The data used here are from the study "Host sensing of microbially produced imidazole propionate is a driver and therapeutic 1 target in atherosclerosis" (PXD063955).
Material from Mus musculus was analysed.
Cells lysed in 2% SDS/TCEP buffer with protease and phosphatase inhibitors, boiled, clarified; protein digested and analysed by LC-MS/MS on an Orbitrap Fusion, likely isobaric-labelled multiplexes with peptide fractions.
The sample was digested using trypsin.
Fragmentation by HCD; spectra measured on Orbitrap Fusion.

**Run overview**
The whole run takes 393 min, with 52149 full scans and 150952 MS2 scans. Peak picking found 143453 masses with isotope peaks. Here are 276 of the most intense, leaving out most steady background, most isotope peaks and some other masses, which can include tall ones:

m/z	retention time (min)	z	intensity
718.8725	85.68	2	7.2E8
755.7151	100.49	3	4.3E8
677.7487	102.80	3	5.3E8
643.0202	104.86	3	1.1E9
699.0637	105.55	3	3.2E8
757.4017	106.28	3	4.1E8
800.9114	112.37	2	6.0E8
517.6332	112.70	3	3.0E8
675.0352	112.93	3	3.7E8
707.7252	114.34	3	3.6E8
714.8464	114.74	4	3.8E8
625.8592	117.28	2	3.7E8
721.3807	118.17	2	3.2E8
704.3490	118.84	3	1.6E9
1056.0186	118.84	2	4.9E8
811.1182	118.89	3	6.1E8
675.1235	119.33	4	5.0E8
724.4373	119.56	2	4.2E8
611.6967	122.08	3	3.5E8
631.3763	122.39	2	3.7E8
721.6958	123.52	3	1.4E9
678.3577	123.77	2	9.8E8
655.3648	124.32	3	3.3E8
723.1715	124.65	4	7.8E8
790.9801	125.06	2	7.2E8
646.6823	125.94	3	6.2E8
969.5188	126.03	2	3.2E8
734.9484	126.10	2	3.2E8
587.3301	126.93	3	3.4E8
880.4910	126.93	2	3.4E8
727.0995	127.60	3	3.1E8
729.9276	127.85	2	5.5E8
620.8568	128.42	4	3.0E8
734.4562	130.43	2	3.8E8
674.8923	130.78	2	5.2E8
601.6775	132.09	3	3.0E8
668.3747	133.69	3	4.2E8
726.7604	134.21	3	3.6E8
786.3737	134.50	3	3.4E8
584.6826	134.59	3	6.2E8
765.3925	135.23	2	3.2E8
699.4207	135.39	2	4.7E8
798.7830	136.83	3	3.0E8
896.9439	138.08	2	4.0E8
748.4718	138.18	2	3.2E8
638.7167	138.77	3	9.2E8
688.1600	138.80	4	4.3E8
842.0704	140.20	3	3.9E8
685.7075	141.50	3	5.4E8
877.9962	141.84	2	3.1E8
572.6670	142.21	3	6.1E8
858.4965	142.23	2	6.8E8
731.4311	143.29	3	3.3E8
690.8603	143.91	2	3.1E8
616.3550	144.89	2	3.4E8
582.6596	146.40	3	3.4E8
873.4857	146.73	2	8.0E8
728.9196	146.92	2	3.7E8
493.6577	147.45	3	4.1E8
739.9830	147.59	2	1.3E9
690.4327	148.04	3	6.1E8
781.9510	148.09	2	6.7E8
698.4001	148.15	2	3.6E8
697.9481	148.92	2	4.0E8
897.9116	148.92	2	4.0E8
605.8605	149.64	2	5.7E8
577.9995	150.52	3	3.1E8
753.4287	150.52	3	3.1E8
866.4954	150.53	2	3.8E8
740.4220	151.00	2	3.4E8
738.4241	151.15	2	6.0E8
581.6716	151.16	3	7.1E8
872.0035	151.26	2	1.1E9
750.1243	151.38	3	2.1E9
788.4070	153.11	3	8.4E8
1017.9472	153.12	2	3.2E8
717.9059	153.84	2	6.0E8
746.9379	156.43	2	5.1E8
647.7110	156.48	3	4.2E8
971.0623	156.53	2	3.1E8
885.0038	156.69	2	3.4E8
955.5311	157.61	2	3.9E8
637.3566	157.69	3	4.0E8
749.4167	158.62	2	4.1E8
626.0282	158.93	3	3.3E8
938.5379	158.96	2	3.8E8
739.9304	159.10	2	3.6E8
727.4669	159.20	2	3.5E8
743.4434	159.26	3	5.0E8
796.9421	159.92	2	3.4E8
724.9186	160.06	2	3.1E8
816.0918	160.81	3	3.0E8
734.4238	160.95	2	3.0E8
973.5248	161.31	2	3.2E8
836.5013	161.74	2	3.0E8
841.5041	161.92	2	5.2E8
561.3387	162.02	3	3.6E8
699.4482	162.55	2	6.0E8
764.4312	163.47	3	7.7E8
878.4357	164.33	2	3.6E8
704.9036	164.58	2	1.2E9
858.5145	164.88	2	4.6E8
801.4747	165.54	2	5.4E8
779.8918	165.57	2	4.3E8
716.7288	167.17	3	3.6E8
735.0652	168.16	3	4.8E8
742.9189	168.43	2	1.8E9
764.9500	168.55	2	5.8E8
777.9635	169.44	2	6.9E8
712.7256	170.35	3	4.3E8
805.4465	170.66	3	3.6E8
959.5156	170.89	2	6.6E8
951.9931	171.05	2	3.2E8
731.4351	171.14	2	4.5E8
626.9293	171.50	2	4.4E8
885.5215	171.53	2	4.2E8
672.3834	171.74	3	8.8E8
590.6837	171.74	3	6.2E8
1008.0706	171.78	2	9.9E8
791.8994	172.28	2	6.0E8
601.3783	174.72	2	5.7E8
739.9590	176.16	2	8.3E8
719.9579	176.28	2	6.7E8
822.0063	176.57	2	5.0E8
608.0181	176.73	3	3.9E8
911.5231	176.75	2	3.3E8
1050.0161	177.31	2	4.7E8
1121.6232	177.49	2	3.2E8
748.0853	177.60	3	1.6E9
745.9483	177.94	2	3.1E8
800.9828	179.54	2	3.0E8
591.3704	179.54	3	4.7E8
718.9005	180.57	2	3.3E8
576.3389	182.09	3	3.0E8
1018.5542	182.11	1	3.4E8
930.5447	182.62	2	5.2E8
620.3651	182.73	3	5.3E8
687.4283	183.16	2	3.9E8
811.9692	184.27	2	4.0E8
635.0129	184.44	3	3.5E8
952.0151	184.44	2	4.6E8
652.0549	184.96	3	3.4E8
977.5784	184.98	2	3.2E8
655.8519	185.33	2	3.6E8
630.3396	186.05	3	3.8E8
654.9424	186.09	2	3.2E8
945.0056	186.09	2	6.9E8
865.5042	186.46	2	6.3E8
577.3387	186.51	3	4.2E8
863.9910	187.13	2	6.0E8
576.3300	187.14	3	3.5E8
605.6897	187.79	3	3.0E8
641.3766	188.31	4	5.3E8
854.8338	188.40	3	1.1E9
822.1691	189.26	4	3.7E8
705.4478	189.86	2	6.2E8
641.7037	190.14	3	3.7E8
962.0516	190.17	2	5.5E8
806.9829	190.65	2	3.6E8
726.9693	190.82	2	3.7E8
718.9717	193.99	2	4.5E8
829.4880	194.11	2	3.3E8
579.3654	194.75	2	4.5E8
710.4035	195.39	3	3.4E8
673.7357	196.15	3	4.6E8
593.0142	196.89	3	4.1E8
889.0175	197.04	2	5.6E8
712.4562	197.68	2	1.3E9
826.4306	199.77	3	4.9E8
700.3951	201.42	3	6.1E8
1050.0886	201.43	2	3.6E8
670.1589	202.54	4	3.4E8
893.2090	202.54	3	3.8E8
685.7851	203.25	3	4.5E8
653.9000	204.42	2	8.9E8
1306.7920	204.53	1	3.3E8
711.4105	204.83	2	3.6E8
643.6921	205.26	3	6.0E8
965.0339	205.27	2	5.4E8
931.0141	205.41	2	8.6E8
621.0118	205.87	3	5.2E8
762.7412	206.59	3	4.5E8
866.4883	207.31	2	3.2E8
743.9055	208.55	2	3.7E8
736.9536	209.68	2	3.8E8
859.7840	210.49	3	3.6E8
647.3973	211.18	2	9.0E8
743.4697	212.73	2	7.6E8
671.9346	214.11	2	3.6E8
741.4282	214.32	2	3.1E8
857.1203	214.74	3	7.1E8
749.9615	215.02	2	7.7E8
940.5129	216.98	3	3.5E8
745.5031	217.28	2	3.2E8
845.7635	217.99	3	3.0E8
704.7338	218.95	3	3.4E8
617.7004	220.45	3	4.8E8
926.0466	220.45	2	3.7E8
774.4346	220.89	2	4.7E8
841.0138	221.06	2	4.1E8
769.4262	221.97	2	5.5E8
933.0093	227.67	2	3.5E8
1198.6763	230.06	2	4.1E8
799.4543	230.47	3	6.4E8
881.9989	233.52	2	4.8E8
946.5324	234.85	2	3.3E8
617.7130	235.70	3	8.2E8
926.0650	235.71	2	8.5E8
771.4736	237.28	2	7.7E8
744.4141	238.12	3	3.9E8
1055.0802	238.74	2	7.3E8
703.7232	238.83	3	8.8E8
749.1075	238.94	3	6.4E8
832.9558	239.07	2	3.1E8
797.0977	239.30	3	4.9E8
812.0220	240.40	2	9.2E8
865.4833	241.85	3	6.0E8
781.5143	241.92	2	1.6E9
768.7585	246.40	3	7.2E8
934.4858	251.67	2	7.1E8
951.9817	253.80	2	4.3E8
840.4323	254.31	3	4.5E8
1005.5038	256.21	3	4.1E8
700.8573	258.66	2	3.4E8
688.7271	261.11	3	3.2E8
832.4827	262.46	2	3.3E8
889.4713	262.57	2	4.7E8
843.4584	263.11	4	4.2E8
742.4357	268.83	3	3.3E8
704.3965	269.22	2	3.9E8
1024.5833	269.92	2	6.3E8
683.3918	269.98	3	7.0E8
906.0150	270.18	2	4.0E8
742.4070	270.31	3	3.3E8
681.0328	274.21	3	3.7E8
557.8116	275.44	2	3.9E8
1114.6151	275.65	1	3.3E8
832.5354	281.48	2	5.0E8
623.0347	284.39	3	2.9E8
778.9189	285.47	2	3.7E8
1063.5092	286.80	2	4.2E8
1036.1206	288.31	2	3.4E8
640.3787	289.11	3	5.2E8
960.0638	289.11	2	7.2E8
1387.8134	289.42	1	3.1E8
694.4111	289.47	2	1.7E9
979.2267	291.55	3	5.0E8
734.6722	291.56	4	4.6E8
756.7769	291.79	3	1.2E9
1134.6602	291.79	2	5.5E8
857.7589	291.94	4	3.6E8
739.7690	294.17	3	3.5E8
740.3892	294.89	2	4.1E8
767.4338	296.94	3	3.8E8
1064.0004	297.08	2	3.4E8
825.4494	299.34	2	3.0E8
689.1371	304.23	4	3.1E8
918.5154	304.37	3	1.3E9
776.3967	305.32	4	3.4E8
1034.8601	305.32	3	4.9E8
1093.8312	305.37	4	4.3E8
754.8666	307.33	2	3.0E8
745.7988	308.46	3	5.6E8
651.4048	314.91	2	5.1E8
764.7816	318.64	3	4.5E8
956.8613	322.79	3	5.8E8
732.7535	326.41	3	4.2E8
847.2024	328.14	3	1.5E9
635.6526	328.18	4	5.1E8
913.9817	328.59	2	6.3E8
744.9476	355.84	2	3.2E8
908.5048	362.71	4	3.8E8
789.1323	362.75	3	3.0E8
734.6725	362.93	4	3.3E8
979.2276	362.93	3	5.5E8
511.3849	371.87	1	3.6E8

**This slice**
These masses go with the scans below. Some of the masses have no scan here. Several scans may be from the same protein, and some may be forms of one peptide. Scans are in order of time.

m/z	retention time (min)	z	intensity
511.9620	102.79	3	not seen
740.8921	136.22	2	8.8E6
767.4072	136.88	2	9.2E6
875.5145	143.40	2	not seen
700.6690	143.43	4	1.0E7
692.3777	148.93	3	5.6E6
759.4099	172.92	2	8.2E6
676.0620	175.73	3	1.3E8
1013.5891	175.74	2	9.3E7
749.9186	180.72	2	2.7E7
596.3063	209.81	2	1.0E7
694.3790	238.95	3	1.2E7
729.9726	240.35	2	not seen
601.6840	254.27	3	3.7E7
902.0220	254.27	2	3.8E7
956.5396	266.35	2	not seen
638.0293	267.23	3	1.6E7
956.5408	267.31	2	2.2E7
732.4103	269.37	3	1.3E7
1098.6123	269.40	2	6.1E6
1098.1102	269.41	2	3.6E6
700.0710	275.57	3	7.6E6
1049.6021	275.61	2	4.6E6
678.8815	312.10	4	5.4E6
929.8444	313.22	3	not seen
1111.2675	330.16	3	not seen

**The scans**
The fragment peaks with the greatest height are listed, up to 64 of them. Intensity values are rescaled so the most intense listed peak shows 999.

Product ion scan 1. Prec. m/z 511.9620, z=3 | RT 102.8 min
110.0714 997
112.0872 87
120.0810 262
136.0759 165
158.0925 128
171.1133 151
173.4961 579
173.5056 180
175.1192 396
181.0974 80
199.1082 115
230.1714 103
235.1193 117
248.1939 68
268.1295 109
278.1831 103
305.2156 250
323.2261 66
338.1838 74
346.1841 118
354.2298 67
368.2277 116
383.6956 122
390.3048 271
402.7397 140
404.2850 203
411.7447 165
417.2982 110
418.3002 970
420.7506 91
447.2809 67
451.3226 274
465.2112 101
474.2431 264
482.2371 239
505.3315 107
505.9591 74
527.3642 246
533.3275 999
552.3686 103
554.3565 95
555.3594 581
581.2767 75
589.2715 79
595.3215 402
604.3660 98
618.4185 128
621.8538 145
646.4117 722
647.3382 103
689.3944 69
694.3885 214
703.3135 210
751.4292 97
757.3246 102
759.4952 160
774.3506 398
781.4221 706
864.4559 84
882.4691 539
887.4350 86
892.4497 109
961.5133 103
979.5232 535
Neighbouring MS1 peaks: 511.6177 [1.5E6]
Peak annotations:
immonium H: 110.0714
immonium R-NH3: 112.0872
immonium Y: 136.0759
y1-NH3: 158.0925
int. PT-CO: 171.1133
y1: 175.1192
int. PT-H2O: 181.0974
int. PT: 199.1082
int. HP: 235.1193
b2++: 278.1831
tag ion: 305.2156
y2: 338.1838
b4-H2O++: 368.2277
a1: 390.3048
b5-H2O++: 411.7447
b1: 418.3002
b5++: 420.7506
y4-NH3: 465.2112
y4: 482.2371
prec-H2O+++: 505.9591
a2: 527.3642
b2: 555.3594
y5: 595.3215
y6: 694.3885
y7: 781.4221
y8-H2O: 864.4559
y8: 882.4691
y9-H2O: 961.5133
y9: 979.5232
Best hit: (+304.21)-IHPTSVISGYR
Confidence in the match: 99%
Source protein: T-complex protein 1 subunit alpha (Tcp1, P11983)

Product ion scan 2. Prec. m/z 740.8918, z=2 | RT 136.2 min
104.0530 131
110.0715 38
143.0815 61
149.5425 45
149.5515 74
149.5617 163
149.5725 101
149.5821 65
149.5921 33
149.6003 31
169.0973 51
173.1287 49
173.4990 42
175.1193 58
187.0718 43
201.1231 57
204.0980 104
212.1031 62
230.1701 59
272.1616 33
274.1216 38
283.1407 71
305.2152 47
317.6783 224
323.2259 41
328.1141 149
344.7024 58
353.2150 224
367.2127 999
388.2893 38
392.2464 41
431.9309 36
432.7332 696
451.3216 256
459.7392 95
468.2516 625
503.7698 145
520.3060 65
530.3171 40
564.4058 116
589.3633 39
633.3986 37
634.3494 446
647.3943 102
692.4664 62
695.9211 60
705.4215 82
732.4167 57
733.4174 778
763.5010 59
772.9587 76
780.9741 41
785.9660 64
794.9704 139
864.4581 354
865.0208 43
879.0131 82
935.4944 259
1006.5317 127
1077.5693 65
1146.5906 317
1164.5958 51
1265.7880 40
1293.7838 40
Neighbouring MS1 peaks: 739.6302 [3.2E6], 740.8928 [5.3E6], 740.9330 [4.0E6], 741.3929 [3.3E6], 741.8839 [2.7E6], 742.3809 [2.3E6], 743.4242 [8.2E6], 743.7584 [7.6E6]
Peak annotations:
immonium M: 104.0530
y2-NH3: 187.0718
y2: 204.0980
int. ASI: 272.1616
int. MAA: 274.1216
tag ion: 305.2152
b1: 392.2464
b2: 520.3060
b3: 634.3494
a4: 705.4215
b4: 733.4174
b5: 864.4581
b6: 935.4944
b7: 1006.5317
b8: 1077.5693
b9-H2O: 1146.5906
b9: 1164.5958
Best hit: (+304.21)-SQNVMAAASIAN
Confidence in the match: 99%
Source protein: T-complex protein 1 subunit alpha (Tcp1, P11983)

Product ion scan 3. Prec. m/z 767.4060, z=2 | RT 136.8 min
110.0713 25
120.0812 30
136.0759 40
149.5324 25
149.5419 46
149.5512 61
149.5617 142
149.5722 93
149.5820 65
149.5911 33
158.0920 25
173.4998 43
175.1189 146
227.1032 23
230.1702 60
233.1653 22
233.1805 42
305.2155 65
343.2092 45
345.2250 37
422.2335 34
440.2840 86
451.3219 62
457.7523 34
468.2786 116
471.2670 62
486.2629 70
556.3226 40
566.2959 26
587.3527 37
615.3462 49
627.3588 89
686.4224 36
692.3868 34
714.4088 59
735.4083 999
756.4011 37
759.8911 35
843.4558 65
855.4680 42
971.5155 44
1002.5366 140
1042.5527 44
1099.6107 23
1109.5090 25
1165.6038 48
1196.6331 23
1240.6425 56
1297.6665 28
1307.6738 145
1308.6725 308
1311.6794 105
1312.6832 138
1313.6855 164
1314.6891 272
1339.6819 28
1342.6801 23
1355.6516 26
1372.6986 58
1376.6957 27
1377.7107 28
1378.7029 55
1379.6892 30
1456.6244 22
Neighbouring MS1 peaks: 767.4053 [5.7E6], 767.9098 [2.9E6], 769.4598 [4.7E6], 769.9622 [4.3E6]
Peak annotations:
immonium F: 120.0812
immonium Y: 136.0759
y1-NH3: 158.0920
y1: 175.1189
tag ion: 305.2155
y3: 345.2250
a1: 440.2840
b1: 468.2786
y6-CH4SO: 556.3226
a2: 587.3527
b2: 615.3462
y7-CH4SO: 627.3588
a3: 686.4224
b3: 714.4088
prec-CH4SO++: 735.4083
y8-CH4SO: 756.4011
b4: 843.4558
y9-CH4SO: 855.4680
b6: 971.5155
y10-CH4SO: 1002.5366
b7: 1042.5527
b9-CH4SO: 1196.6331
Best hit: (+304.21)-YFVEAGAM(+15.99)AVR
Confidence in the match: 99%
Source protein: T-complex protein 1 subunit alpha (Tcp1, P11983)

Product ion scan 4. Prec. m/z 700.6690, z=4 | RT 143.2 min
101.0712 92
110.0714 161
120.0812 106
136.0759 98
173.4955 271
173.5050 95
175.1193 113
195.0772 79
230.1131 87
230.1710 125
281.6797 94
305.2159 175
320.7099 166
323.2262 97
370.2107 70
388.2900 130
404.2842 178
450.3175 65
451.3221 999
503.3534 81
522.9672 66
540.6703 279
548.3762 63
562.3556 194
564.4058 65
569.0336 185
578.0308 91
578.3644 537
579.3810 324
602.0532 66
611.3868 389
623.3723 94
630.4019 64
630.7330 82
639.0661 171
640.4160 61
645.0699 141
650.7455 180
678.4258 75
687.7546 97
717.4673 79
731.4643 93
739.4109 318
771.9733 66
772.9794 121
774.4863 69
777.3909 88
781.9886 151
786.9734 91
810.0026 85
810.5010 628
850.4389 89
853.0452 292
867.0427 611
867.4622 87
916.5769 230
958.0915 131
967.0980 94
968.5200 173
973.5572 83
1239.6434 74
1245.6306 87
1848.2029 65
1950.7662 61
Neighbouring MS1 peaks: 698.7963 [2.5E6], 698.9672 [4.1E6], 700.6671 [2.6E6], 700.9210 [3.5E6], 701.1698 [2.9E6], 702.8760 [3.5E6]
Peak annotations:
immonium Q: 101.0712
immonium F: 120.0812
int. TQ: 230.1131
y2-NH3++: 281.6797
tag ion: 305.2159
y3++: 370.2107
y1: 451.3221
b9+++: 540.6703
y2-NH3: 562.3556
b10+++: 578.3644
y2: 579.3810
b11+++: 611.3868
b12+++: 645.0699
b13+++: 687.7546
b7++: 731.4643
y3: 739.4109
b8-H2O++: 772.9794
b8++: 781.9886
b9++: 810.5010
y4-NH3: 850.4389
b10++: 867.0427
b11++: 916.5769
b12-H2O++: 958.0915
b12++: 967.0980
y5: 968.5200
Best hit: (+304.21)-RPNK(+304.21)PLFTGLVTQC(+57.02)QK(+304.21)
Confidence in the match: 99%
Source protein: NAD(P)H-hydrate epimerase (Naxe, Q8K4Z3)

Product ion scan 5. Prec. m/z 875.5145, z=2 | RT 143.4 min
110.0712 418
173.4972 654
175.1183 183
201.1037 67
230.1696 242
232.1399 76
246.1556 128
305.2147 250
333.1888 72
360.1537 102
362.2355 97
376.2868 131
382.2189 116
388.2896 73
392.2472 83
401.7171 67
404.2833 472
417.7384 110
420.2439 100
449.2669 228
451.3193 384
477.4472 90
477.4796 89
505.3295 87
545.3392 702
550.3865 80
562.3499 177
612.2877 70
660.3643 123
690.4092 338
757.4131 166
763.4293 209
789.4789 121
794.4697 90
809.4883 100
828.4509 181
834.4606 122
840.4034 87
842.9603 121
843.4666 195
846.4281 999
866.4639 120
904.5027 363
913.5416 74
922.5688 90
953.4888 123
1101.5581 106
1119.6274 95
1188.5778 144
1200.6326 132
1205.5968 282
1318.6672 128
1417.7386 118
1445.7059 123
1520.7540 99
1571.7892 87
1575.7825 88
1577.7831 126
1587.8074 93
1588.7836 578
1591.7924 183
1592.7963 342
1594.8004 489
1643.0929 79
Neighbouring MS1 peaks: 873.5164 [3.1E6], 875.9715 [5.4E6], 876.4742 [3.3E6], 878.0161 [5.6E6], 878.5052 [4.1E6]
Peak annotations:
immonium H: 110.0712
tag ion: 305.2147
b1: 392.2472
y1: 451.3193
b2: 505.3295
y2: 550.3865
b4: 757.4131
y4: 809.4883
b5: 828.4509
y5: 922.5688
b7: 1101.5581
b8: 1200.6326
Best hit: (+304.21)-SLHDALC(+57.02)VVK(+304.21)
Confidence in the match: 90%
Source protein: T-complex protein 1 subunit alpha (Tcp1, P11983)
Apparently also in the isolation window: (+304.21)-GSIQVDGEDLVTGR, charge 2, m/z 875.47; its peaks: y1 175.1183, y2 232.1399, y3 333.1888, b2 449.2669, y5 545.3392, b3 562.3499, y6 660.3643, b4 690.4092, b5 789.4789, y8 846.4281, b6 904.5027, y11 1188.5778, b9 1205.5968, b11 1417.7386

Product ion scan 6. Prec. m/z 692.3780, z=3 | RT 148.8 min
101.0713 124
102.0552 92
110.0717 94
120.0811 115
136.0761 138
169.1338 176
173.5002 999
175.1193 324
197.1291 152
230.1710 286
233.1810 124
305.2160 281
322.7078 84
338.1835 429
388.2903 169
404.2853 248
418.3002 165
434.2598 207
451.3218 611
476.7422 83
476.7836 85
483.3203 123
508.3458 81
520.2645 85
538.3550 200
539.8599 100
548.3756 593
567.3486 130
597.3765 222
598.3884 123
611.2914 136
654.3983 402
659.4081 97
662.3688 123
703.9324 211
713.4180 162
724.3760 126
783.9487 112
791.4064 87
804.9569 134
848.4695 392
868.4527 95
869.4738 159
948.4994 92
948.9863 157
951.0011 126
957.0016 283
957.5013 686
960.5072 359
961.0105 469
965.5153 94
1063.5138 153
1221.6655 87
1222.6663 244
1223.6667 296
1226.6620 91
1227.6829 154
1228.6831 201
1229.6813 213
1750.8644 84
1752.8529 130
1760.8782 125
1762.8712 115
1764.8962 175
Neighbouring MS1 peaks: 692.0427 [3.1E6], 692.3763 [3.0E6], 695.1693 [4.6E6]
Peak annotations:
immonium E: 102.0552
immonium Y: 136.0761
y1: 175.1193
tag ion: 305.2160
y2: 338.1835
b1: 434.2598
b8++: 804.9569
b9++: 869.4738
b10++: 951.0011
b6: 1063.5138
Best hit: (+304.21)-EEELEELK(+304.21)EYR
Confidence in the match: 90%
Source protein: PSME3-interacting protein (Psme3ip1, Q91WE2)

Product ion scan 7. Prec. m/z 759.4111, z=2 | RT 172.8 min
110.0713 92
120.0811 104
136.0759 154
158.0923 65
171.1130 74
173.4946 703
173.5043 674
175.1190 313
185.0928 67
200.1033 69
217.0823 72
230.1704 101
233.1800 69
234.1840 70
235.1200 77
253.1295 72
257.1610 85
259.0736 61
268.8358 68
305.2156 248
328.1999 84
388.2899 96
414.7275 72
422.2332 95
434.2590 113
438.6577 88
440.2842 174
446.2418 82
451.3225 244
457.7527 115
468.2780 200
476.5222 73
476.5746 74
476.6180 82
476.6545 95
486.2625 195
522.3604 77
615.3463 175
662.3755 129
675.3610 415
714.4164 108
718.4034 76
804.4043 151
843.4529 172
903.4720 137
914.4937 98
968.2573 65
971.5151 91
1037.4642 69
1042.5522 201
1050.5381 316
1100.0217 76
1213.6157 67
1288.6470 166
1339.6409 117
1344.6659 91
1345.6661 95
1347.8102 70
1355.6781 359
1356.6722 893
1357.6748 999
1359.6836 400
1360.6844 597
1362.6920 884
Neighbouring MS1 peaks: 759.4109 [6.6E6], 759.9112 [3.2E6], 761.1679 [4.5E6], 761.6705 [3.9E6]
Compared with scan 3, the neutral mass is about 15.99 Da lighter. The peaks in common include scan 3's b1, b2, b3, b4, b6, b7 and y1.
Peak annotations:
immonium F: 120.0811
immonium Y: 136.0759
y1-NH3: 158.0923
y1: 175.1190
int. AGA: 200.1033
y2-NH3: 257.1610
tag ion: 305.2156
y3-NH3: 328.1999
a1: 440.2842
b1: 468.2780
b2: 615.3463
y7: 675.3610
b3: 714.4164
y8: 804.4043
b4: 843.4529
y9: 903.4720
b5: 914.4937
b6: 971.5151
b7: 1042.5522
y10: 1050.5381
Best hit: (+304.21)-YFVEAGAMAVR
Confidence in the match: 99%
Source protein: T-complex protein 1 subunit alpha (Tcp1, P11983)

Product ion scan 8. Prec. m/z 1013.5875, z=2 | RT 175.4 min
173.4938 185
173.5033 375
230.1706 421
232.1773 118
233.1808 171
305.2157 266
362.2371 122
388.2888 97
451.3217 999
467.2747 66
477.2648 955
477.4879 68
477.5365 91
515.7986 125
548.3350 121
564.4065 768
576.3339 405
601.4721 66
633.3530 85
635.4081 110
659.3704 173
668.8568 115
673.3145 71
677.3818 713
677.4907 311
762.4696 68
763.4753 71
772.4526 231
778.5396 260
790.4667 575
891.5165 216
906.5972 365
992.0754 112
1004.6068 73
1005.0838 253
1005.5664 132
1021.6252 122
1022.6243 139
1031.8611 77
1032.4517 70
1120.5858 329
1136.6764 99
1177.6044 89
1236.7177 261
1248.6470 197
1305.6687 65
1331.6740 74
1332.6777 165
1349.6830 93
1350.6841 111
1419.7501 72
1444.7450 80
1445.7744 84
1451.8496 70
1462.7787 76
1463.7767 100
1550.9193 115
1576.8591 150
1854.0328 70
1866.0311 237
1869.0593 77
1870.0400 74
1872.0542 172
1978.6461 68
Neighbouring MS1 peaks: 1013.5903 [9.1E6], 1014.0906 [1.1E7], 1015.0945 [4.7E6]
Peak annotations:
tag ion: 305.2157
b1: 362.2371
y1: 451.3217
b2: 477.2648
a3: 548.3350
y2: 564.4065
b3: 576.3339
b4-H2O: 659.3704
b4: 677.3818
y3: 677.4907
a5: 762.4696
b5-H2O: 772.4526
y4: 778.5396
b5: 790.4667
b6: 891.5165
y6: 906.5972
y7-NH3: 1004.6068
prec-NH3++: 1005.0838
b7: 1005.5664
y7: 1021.6252
y7 isotope: 1022.6243
b8: 1120.5858
b9: 1177.6044
y9: 1236.7177
b10: 1248.6470
b11-H2O: 1331.6740
b11-NH3: 1332.6777
b11: 1349.6830
b11 isotope: 1350.6841
b12: 1462.7787
b12 isotope: 1463.7767
Best hit: (+304.21)-GDVTITNDGATILK(+304.21)
Confidence in the match: 99%
Source protein: T-complex protein 1 subunit alpha (Tcp1, P11983) (or a close relative)

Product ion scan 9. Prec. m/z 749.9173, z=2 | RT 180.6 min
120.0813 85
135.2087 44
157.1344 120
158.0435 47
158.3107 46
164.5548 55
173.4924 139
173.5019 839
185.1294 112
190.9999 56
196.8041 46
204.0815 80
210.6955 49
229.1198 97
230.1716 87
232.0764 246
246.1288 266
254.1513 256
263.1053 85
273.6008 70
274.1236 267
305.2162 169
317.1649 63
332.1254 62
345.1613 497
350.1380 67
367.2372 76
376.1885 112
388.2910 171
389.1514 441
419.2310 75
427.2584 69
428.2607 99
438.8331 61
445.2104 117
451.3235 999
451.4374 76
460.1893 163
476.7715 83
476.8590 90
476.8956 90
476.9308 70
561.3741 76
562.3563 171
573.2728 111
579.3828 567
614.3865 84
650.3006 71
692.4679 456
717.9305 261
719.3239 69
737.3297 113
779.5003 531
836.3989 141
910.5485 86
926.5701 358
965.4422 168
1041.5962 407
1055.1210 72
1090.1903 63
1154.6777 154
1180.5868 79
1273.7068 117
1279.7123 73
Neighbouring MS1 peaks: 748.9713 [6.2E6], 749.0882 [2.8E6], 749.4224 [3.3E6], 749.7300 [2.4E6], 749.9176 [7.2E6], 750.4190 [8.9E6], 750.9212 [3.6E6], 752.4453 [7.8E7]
Peak annotations:
immonium F: 120.0813
a2: 157.1344
b2: 185.1294
int. AC(+57.02)-CO: 204.0815
int. LD: 229.1198
int. AC(+57.02): 232.0764
int. C(+57.02)L-CO: 246.1288
int. DF: 263.1053
int. C(+57.02)L: 274.1236
tag ion: 305.2162
a3: 317.1649
int. DFS-H2O: 332.1254
b3: 345.1613
int. DFS: 350.1380
int. LDF: 376.1885
int. C(+57.02)LD: 389.1514
y1: 451.3235
int. AC(+57.02)LD: 460.1893
y2-H2O: 561.3741
y2-NH3: 562.3563
b5: 573.2728
y2: 579.3828
y3: 692.4679
y4: 779.5003
y5: 926.5701
y6: 1041.5962
y7: 1154.6777
Best hit: IAC(+57.02)LDFSLQK(+304.21)
Confidence in the match: 99%
Source protein: T-complex protein 1 subunit alpha (Tcp1, P11983)

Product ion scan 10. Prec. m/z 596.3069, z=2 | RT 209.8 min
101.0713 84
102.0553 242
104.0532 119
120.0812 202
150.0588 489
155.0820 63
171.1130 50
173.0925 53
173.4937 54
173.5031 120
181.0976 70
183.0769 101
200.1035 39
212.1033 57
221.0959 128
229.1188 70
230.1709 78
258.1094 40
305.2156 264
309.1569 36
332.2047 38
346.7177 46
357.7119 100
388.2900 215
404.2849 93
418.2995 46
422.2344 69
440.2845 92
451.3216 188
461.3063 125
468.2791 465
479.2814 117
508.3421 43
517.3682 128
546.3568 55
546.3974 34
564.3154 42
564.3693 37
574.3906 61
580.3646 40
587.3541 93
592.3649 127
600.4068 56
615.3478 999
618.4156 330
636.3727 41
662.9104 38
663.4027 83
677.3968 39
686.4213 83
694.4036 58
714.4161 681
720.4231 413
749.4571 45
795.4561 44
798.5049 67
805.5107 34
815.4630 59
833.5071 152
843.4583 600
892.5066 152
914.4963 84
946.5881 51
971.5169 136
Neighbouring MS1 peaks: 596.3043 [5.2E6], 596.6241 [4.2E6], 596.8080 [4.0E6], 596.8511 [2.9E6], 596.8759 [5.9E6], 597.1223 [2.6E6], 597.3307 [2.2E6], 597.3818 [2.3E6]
Against scan 7, the neutral mass is about 326.21 Da lighter. The peaks in common include that scan's b1, b2, b3, b4, b5 and b6.
Peak annotations:
immonium E: 102.0553
immonium M: 104.0532
immonium F: 120.0812
y1: 150.0588
int. AGA: 200.1035
y2: 221.0959
int. VE: 229.1188
int. EAG: 258.1094
tag ion: 305.2156
a1: 440.2845
b1: 468.2791
a2: 587.3541
b2: 615.3478
a3: 686.4213
b3: 714.4161
a4: 815.4630
b4: 843.4583
b5: 914.4963
b6: 971.5169
Best hit: (+304.21)-YFVEAGAM
Confidence in the match: 99%
Source protein: T-complex protein 1 subunit alpha (Tcp1, P11983)

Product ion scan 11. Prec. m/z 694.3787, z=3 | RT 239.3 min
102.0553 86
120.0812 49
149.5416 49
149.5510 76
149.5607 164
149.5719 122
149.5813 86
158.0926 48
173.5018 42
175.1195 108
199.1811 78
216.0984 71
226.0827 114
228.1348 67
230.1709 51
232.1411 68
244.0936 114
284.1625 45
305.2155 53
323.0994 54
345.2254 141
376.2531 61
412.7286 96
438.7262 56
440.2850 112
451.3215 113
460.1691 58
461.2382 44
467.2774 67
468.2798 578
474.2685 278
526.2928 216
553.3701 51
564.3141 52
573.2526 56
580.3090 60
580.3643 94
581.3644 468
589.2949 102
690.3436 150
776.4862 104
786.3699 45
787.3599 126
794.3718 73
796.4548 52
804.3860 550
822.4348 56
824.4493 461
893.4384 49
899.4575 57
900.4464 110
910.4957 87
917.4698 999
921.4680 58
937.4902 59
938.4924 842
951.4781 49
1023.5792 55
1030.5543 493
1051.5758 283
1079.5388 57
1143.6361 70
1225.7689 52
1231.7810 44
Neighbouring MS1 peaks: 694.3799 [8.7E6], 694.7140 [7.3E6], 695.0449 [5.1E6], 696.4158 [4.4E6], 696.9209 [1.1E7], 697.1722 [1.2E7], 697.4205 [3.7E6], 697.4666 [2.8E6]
Peak annotations:
immonium E: 102.0553
y1-NH3: 158.0926
y1: 175.1195
int. NT: 216.0984
int. NE-H2O: 226.0827
int. IN: 228.1348
y2: 232.1411
int. NE: 244.0936
tag ion: 305.2155
y3: 345.2254
a1: 440.2850
int. NTDE: 460.1691
b1: 468.2798
y4: 474.2685
a2: 553.3701
b2: 581.3644
y5: 589.2949
y6: 690.3436
y7-H2O: 786.3699
y7-NH3: 787.3599
a4: 796.4548
y7: 804.3860
b4: 824.4493
y8-H2O: 899.4575
y8-NH3: 900.4464
a5: 910.4957
y8: 917.4698
b5-NH3: 921.4680
b5: 938.4924
a6: 1023.5792
y9: 1030.5543
b6: 1051.5758
y10: 1143.6361
Best hit: (+304.21)-YINENLIINTDELGR
Confidence in the match: 99%
Source protein: T-complex protein 1 subunit alpha (Tcp1, P11983)

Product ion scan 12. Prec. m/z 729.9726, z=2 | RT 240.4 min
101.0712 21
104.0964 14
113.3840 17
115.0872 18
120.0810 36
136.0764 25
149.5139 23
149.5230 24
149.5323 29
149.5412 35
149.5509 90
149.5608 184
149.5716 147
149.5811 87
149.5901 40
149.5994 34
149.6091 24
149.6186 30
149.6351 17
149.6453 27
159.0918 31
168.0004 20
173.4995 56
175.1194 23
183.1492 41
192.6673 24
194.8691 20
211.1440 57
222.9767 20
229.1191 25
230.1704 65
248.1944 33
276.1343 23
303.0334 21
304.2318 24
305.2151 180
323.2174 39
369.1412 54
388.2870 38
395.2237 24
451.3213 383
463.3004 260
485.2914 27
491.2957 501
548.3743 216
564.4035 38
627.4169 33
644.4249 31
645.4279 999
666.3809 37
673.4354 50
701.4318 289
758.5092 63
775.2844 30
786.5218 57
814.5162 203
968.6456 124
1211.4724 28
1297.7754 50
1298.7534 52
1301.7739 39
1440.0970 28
Peak annotations:
immonium W: 159.0918
int. PL-CO: 183.1492
int. PL: 211.1440
tag ion: 305.2151
y1: 451.3213
a1: 463.3004
b1: 491.2957
y2: 548.3743
y3-H2O: 627.4169
y3: 645.4279
a3: 673.4354
b3: 701.4318
y4: 758.5092
a4: 786.5218
b4: 814.5162
y6: 968.6456
Best hit: (+304.21)-WPLLPPK(+304.21)
Confidence in the match: 99%
Source protein: ATP-dependent RNA helicase SUPV3L1, mitochondrial (Supv3l1, Q80YD1)

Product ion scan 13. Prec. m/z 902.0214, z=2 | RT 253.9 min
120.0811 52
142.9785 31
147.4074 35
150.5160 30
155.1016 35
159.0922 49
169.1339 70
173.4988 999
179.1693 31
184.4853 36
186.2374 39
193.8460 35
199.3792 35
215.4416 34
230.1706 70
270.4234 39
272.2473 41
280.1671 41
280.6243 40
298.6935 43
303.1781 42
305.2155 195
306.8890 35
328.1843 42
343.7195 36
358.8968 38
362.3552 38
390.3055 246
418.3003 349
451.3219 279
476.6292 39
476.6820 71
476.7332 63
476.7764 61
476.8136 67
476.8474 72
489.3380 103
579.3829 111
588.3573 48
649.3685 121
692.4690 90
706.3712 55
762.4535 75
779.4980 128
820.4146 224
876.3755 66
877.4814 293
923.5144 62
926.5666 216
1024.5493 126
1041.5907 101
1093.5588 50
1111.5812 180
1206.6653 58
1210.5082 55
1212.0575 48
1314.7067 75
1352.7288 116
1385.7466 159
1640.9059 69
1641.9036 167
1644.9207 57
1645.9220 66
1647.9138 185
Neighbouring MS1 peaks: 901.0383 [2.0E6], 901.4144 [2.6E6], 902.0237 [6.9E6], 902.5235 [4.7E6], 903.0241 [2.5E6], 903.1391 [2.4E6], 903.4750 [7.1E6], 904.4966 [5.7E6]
Relative to scan 9, the neutral mass is about 304.21 Da heavier. Shared peaks include scan 9's y1, y2, y3, y4, y5 and y6. Shifted by that mass: that scan's b2 to 489.3380, b3 to 649.3685, b5 to 877.4814.
Peak annotations:
immonium F: 120.0811
tag ion: 305.2155
a1: 390.3055
b1: 418.3003
y1: 451.3219
b2: 489.3380
y2: 579.3829
b3: 649.3685
y3: 692.4690
b4: 762.4535
y4: 779.4980
b5: 877.4814
y5: 926.5666
b6: 1024.5493
y6: 1041.5907
b7: 1111.5812
b8-H2O: 1206.6653
y8: 1314.7067
b9: 1352.7288
y9: 1385.7466
Best hit: (+304.21)-IAC(+57.02)LDFSLQK(+304.21)
Confidence in the match: 99%
Source protein: T-complex protein 1 subunit alpha (Tcp1, P11983)

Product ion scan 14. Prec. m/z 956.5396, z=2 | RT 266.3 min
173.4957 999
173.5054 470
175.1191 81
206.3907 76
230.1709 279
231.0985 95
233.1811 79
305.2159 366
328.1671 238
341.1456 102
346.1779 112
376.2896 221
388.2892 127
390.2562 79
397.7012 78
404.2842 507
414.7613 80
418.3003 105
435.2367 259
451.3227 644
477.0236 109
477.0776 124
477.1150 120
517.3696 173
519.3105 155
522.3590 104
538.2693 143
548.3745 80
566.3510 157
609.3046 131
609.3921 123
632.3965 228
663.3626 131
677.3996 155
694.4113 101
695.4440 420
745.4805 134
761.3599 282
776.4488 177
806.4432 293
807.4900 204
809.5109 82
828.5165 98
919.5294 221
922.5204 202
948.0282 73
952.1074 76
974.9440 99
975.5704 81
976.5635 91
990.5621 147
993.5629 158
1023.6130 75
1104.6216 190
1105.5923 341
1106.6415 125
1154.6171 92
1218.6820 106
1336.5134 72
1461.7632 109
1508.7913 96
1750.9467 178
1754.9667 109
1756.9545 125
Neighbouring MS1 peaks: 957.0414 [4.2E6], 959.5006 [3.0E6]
Peak annotations:
tag ion: 305.2159
a1: 376.2896
b1: 404.2842
y1: 451.3227
b2: 517.3696
y2: 566.3510
b3: 677.3996
y3: 694.4113
b4: 806.4432
y4: 807.4900
b5: 919.5294
y5: 922.5204
prec-NH3++: 948.0282
b6: 990.5621
y6: 993.5629
b7: 1105.5923
y7: 1106.6415
b8: 1218.6820
b10: 1461.7632
y10: 1508.7913
Best hit: (+304.21)-VLC(+57.02)ELADLQDK(+304.21)
Confidence in the match: 99%
Source protein: T-complex protein 1 subunit alpha (Tcp1, P11983)

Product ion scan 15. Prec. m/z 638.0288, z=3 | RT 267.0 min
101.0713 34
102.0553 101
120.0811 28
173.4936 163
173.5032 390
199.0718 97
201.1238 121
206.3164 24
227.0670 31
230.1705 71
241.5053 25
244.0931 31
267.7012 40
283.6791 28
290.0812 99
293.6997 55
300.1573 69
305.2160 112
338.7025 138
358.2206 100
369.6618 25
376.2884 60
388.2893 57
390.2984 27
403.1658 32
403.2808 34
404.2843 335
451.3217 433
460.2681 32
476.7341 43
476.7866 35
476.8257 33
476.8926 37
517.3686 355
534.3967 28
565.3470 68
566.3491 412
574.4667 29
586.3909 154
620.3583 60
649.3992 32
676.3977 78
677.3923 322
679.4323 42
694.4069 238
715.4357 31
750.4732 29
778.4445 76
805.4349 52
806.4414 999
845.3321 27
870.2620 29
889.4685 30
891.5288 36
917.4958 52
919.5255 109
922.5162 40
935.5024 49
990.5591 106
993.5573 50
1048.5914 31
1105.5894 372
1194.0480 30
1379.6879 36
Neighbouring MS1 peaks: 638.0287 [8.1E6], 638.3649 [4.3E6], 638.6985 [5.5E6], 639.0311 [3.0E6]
Same neutral mass as scan 14, at another charge. The peaks in common include scan 14's b5, b6, b7, y1, y2, y3, y5 and y6.
Peak annotations:
immonium Q: 101.0713
immonium E: 102.0553
int. QD: 244.0931
y2++: 283.6791
int. C(+57.02)E: 290.0812
int. LAD: 300.1573
tag ion: 305.2160
y3-H2O++: 338.7025
a1: 376.2884
int. LC(+57.02)E: 403.1658
b1: 404.2843
y1: 451.3217
b2: 517.3686
y2: 566.3491
a3: 649.3992
y3-H2O: 676.3977
b3: 677.3923
y3: 694.4069
a4: 778.4445
b4: 806.4414
a5: 891.5288
b5: 919.5255
y5: 922.5162
b6: 990.5591
y6: 993.5573
b7: 1105.5894
Best hit: (+304.21)-VLC(+57.02)ELADLQDK(+304.21)
Confidence in the match: 99%
Source protein: T-complex protein 1 subunit alpha (Tcp1, P11983)

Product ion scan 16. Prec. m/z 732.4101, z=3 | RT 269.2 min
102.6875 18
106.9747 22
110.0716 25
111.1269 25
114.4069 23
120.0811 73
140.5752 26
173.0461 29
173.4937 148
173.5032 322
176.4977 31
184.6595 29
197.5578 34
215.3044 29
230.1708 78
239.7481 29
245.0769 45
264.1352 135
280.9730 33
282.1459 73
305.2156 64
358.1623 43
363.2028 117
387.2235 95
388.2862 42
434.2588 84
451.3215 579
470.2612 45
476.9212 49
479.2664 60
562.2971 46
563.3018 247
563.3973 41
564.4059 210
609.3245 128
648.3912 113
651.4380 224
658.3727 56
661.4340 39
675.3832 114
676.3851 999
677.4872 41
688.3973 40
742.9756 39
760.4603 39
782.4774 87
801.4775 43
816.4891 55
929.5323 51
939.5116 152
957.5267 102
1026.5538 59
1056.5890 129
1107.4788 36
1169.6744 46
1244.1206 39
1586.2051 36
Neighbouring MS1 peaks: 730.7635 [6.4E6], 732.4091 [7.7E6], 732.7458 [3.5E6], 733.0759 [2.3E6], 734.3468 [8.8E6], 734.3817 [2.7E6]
Peak annotations:
int. DE: 245.0769
int. PPS-H2O: 264.1352
int. PPS: 282.1459
tag ion: 305.2156
int. LDE: 358.1623
b1: 434.2588
y1: 451.3215
b2: 563.3018
y2: 564.4059
int. PPSVLD: 609.3245
a3: 648.3912
y3: 651.4380
b3-H2O: 658.3727
b3: 676.3851
y4: 782.4774
a6: 929.5323
b6-H2O: 939.5116
b6: 957.5267
y6: 1026.5538
b7: 1056.5890
b8: 1169.6744
Best hit: (+304.21)-EELPPSVLDEMSLK(+304.21)
Confidence in the match: 99%
Source protein: Caspase-8 (Casp8, O89110)

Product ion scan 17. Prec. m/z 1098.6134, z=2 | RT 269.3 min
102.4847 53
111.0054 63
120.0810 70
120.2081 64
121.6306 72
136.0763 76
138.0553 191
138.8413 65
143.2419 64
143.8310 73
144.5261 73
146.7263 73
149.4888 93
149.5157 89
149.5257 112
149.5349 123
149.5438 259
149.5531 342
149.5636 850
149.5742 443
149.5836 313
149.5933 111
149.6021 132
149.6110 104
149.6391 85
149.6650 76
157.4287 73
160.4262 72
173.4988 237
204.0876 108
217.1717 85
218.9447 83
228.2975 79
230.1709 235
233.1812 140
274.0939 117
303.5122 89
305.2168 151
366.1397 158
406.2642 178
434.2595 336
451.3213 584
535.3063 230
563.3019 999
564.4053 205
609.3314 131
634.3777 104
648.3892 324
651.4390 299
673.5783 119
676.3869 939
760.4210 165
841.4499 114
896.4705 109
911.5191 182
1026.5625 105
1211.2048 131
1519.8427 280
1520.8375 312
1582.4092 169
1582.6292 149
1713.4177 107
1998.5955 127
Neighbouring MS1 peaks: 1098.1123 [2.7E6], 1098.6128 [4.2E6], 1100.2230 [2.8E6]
Peak annotations:
tag ion: 305.2168
a1: 406.2642
b1: 434.2595
y1: 451.3213
a2: 535.3063
b2: 563.3019
y2: 564.4053
int. PPSVLD: 609.3314
a3: 648.3892
y3: 651.4390
b3: 676.3869
y11++: 760.4210
y5: 911.5191
y11: 1519.8427
y11 isotope: 1520.8375
Best hit: (+304.21)-EELPPSVLDEMSLK(+304.21) via the M+1 peak
Confidence in the match: 99%
Source protein: Caspase-8 (Casp8, O89110)

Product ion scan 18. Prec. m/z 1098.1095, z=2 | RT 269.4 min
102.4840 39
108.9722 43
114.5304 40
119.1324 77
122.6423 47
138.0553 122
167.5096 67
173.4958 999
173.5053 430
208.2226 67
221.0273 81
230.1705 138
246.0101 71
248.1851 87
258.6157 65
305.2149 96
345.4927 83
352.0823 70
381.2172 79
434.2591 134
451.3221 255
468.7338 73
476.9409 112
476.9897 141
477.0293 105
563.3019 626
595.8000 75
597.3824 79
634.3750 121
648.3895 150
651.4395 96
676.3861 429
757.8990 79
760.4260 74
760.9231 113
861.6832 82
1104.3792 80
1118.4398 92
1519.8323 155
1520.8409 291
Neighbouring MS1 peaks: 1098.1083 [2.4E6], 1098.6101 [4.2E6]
Same neutral mass as scan 16, in a different charge state and at about the same time. The peaks in common include scan 16's b1, b2, b3, y1 and y3.
Peak annotations:
tag ion: 305.2149
int. PPSV: 381.2172
b1: 434.2591
y1: 451.3221
b2: 563.3019
a3: 648.3895
y3: 651.4395
b3: 676.3861
y11++: 760.4260
y11++ isotope: 760.9231
y11: 1519.8323
Best hit: (+304.21)-EELPPSVLDEMSLK(+304.21)
Confidence in the match: 90%
Source protein: Caspase-8 (Casp8, O89110)

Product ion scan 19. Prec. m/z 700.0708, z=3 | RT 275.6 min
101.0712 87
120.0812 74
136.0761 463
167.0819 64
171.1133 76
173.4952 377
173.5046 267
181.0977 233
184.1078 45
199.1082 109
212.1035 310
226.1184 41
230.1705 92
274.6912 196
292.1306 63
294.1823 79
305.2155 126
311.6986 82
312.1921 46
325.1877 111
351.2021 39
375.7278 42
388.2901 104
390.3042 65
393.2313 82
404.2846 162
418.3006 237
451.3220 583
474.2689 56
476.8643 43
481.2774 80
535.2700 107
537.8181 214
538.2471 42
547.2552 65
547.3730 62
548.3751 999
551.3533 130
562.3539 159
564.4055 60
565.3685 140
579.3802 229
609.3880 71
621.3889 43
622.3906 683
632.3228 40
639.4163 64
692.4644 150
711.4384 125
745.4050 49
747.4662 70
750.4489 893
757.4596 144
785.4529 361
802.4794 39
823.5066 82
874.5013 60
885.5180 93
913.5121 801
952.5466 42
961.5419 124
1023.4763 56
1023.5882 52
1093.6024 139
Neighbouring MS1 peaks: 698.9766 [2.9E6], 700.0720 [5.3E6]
Peak annotations:
immonium Q: 101.0712
immonium F: 120.0812
immonium Y: 136.0761
int. PT-CO: 171.1133
int. PT-H2O: 181.0977
int. PT: 199.1082
int. QP: 226.1184
y2++: 274.6912
int. YQ: 292.1306
int. PTI-H2O: 294.1823
tag ion: 305.2155
int. PTI: 312.1921
a1: 390.3042
b1: 418.3006
y1: 451.3220
y2: 548.3751
b2: 565.3685
b3: 622.3906
y3: 711.4384
a4: 757.4596
b4: 785.4529
y4: 874.5013
a5: 885.5180
b5: 913.5121
b7-H2O: 1093.6024
Best hit: (+304.21)-LFGYQPTIYYPK(+304.21)
Confidence in the match: 99%
Source protein: NAD(P)H-hydrate epimerase (Naxe, Q8K4Z3)
Apparently also in the isolation window: (+304.21)-VFAQPNLAEMIQK(+304.21), charge 3, m/z 699.74; its peaks: b2 551.3533, y2 579.3802, y3 692.4644, b4 750.4489, y4 823.5066, y5 952.5466, b6 961.5419, y6 1023.5882

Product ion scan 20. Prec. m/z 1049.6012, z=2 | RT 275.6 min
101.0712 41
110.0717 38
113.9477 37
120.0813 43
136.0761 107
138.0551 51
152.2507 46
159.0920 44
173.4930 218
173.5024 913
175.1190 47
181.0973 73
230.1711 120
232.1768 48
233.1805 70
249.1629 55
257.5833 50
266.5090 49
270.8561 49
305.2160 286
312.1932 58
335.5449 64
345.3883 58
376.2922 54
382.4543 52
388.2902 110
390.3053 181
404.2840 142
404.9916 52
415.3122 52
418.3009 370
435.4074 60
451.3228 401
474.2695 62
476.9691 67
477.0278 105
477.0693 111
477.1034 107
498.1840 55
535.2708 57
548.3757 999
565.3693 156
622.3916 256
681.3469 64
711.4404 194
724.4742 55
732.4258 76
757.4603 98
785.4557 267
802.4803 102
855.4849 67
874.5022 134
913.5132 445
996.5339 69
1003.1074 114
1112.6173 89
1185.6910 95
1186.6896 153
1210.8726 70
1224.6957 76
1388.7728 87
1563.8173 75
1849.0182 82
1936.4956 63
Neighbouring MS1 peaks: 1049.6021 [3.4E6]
The same neutral mass as scan 19, in a different charge state and at about the same time. Shared peaks include that scan's b2, b3, b4, b5, y1, y2, y3 and y4.
Peak annotations:
immonium Q: 101.0712
immonium F: 120.0813
immonium Y: 136.0761
tag ion: 305.2160
int. PTI: 312.1932
a1: 390.3053
b1: 418.3009
y1: 451.3228
y2: 548.3757
b2: 565.3693
b3: 622.3916
y3: 711.4404
a4: 757.4603
b4: 785.4557
y4: 874.5022
b5: 913.5132
y7: 1185.6910
b8: 1224.6957
Best hit: (+304.21)-LFGYQPTIYYPK(+304.21)
Confidence in the match: 99%
Source protein: NAD(P)H-hydrate epimerase (Naxe, Q8K4Z3)

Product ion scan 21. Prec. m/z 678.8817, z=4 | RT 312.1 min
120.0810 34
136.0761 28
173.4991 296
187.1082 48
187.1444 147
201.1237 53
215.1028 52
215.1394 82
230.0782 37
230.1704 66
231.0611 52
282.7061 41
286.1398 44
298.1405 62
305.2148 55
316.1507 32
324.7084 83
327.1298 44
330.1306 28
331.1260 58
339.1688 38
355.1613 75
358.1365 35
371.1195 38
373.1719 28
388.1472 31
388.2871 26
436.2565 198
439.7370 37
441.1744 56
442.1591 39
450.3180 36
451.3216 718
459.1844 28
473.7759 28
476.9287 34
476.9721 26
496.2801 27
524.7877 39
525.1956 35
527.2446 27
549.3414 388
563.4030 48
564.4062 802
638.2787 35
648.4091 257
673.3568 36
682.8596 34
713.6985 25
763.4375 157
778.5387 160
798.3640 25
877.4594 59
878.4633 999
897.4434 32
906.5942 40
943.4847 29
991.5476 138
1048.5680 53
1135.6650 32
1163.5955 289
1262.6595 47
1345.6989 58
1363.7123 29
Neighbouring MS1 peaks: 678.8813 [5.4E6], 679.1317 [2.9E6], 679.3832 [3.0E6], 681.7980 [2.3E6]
Compared with scan 8, the neutral mass is about 686.34 Da heavier. Shared peaks include that scan's y1, y2, y4 and y6. Shifted by that mass: scan 8's b1 to 1048.5680 (b7 here), b2 to 1163.5955 (b8 here), b3 to 1262.6595 (b9 here), b4 to 1363.7123 (b10 here).
Peak annotations:
int. VD-CO: 187.1082
int. TI-CO: 187.1444
int. VT: 201.1237
int. VD: 215.1028
int. TI: 215.1394
int. ND: 230.0782
int. DD: 231.0611
y2++: 282.7061
int. DIG: 286.1398
int. DVT-H2O: 298.1405
tag ion: 305.2148
int. DVT: 316.1507
int. VDD: 330.1306
int. TND: 331.1260
int. NDGA: 358.1365
int. GDVT: 373.1719
int. TNDG: 388.1472
b1: 436.2565
y1: 451.3216
b2: 549.3414
y2: 564.4062
b3: 648.4091
b4: 763.4375
y4: 778.5387
b5: 878.4633
y6: 906.5942
b6: 991.5476
b7: 1048.5680
y8: 1135.6650
b8: 1163.5955
b9: 1262.6595
b10-H2O: 1345.6989
b10: 1363.7123
Best hit: (+304.21)-MLVDDIGDVTITNDGATILK(+304.21)
Confidence in the match: 99%
Source protein: T-complex protein 1 subunit alpha (Tcp1, P11983)

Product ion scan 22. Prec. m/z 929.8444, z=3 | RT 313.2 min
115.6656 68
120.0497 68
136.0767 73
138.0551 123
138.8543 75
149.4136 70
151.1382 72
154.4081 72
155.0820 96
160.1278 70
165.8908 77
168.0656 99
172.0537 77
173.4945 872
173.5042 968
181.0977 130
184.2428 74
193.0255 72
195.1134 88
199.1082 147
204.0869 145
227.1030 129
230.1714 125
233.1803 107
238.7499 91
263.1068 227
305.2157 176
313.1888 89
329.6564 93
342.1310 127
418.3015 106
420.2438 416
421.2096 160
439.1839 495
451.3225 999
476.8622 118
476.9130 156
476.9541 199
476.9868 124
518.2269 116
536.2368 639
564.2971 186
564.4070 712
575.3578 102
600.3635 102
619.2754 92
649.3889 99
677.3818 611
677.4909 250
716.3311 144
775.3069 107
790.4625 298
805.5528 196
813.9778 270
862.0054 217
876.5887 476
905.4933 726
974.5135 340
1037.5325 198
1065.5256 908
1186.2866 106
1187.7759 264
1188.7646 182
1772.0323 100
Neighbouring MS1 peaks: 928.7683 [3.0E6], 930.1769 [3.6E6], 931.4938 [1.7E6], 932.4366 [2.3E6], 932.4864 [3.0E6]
Peak annotations:
int. PT-H2O: 181.0977
int. PP: 195.1134
int. PT: 199.1082
int. PE: 227.1030
tag ion: 305.2157
int. IAQ: 313.1888
int. PED: 342.1310
b1: 420.2438
int. PPPE: 421.2096
int. PPED: 439.1839
y1: 451.3225
int. PPPED: 536.2368
b3: 564.2971
y2: 564.4070
a4: 649.3889
b4: 677.3818
y3: 677.4909
b5: 790.4625
y4: 805.5528
y13++: 862.0054
y5: 876.5887
b6: 905.4933
a7: 1037.5325
b7: 1065.5256
y8: 1187.7759
Best hit: (+304.21)-N(+0.98)GSLLDC(+57.02)PPPEDPTIAQLLK(+304.21)
Confidence in the match: 99%
Source protein: Phosphoinositide 3-kinase regulatory subunit 4 (Pik3r4, Q8VD65)

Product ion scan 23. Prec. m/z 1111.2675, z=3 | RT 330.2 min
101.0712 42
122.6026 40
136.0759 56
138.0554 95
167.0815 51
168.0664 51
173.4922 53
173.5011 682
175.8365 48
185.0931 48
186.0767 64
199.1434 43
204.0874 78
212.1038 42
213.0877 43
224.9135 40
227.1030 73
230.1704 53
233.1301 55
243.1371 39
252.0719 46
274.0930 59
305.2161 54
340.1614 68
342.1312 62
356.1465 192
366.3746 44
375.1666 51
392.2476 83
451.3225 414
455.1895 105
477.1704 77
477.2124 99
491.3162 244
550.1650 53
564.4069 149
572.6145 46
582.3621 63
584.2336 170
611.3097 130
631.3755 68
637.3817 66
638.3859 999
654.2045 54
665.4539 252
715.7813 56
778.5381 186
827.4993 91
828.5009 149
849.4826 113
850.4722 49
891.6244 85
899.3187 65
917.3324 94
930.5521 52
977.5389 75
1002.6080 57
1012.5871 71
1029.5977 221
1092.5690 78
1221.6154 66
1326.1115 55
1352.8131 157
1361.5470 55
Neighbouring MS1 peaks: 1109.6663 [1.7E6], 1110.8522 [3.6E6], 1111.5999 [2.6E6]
Peak annotations:
immonium Q: 101.0712
immonium Y: 136.0759
int. VV: 199.1434
int. PN: 212.1038
tag ion: 305.2161
int. PNQ: 340.1614
int. PYN: 375.1666
b1: 392.2476
y1: 451.3225
int. PNQD: 455.1895
b2: 491.3162
y2: 564.4069
int. PNQDE: 584.2336
b3: 638.3859
y3: 665.4539
y4: 778.5381
b5: 849.4826
y5: 891.6244
b6: 977.5389
b7: 1092.5690
b8: 1221.6154
y9: 1352.8131
Best hit: (+304.21)-SVFPNQDEMSDVVVQPYNSLLTLK(+304.21)
Confidence in the match: 99%
Source protein: Tubulin gamma-1 chain (Tubg1, P83887) (or a close relative)

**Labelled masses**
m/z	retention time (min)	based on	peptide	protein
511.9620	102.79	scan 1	(+304.21)-IHPTSVISGYR	Tcp1
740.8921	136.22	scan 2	(+304.21)-SQNVMAAASIAN	Tcp1
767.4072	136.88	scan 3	(+304.21)-YFVEAGAM(+15.99)AVR	Tcp1
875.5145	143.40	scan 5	(+304.21)-SLHDALC(+57.02)VVK(+304.21)	Tcp1
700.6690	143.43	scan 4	(+304.21)-RPNK(+304.21)PLFTGLVTQC(+57.02)QK(+304.21)	Naxe
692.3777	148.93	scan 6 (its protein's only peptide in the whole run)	(+304.21)-EEELEELK(+304.21)EYR	Psme3ip1 (rests on one peptide)
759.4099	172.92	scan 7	(+304.21)-YFVEAGAMAVR	Tcp1
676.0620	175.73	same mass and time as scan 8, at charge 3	(+304.21)-GDVTITNDGATILK(+304.21)	Tcp1 (or a close relative)
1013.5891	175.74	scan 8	(+304.21)-GDVTITNDGATILK(+304.21)	Tcp1 (or a close relative)
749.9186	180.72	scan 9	IAC(+57.02)LDFSLQK(+304.21)	Tcp1
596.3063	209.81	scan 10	(+304.21)-YFVEAGAM	Tcp1
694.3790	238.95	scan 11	(+304.21)-YINENLIINTDELGR	Tcp1
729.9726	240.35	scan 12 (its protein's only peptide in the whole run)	(+304.21)-WPLLPPK(+304.21)	Supv3l1 (rests on one peptide)
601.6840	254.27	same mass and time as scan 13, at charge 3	(+304.21)-IAC(+57.02)LDFSLQK(+304.21)	Tcp1
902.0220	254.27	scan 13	(+304.21)-IAC(+57.02)LDFSLQK(+304.21)	Tcp1
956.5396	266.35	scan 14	(+304.21)-VLC(+57.02)ELADLQDK(+304.21)	Tcp1
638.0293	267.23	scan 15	(+304.21)-VLC(+57.02)ELADLQDK(+304.21)	Tcp1
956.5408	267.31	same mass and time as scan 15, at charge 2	(+304.21)-VLC(+57.02)ELADLQDK(+304.21)	Tcp1
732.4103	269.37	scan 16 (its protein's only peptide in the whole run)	(+304.21)-EELPPSVLDEMSLK(+304.21)	Casp8 (rests on one peptide)
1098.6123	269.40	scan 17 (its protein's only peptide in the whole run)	(+304.21)-EELPPSVLDEMSLK(+304.21) via the M+1 peak	Casp8 (rests on one peptide)
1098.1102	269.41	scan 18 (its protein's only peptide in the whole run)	(+304.21)-EELPPSVLDEMSLK(+304.21)	Casp8 (rests on one peptide)
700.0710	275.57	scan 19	(+304.21)-LFGYQPTIYYPK(+304.21)	Naxe
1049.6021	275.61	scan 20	(+304.21)-LFGYQPTIYYPK(+304.21)	Naxe
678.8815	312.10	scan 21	(+304.21)-MLVDDIGDVTITNDGATILK(+304.21)	Tcp1
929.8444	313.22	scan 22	(+304.21)-N(+0.98)GSLLDC(+57.02)PPPEDPTIAQLLK(+304.21)	Pik3r4
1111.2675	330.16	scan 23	(+304.21)-SVFPNQDEMSDVVVQPYNSLLTLK(+304.21)	Tubg1 (or a close relative)

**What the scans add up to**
- Scans 1, 2, 3, 5, 7, 8, 9, 10, 11, 13, 14, 15 and 21: 10 peptides of T-complex protein 1 subunit alpha (Tcp1, P11983). These scans cover residues 19-30, 44-63, 74-84, 112-122, 131-145, 234-243, 299-309 and 391-400 of its 556 residues. 1 of the peptides could also come from a close relative.
- Scans 4, 19 and 20: 2 peptides of NAD(P)H-hydrate epimerase (Naxe, Q8K4Z3). These scans cover residues 127-154 of its 282 residues.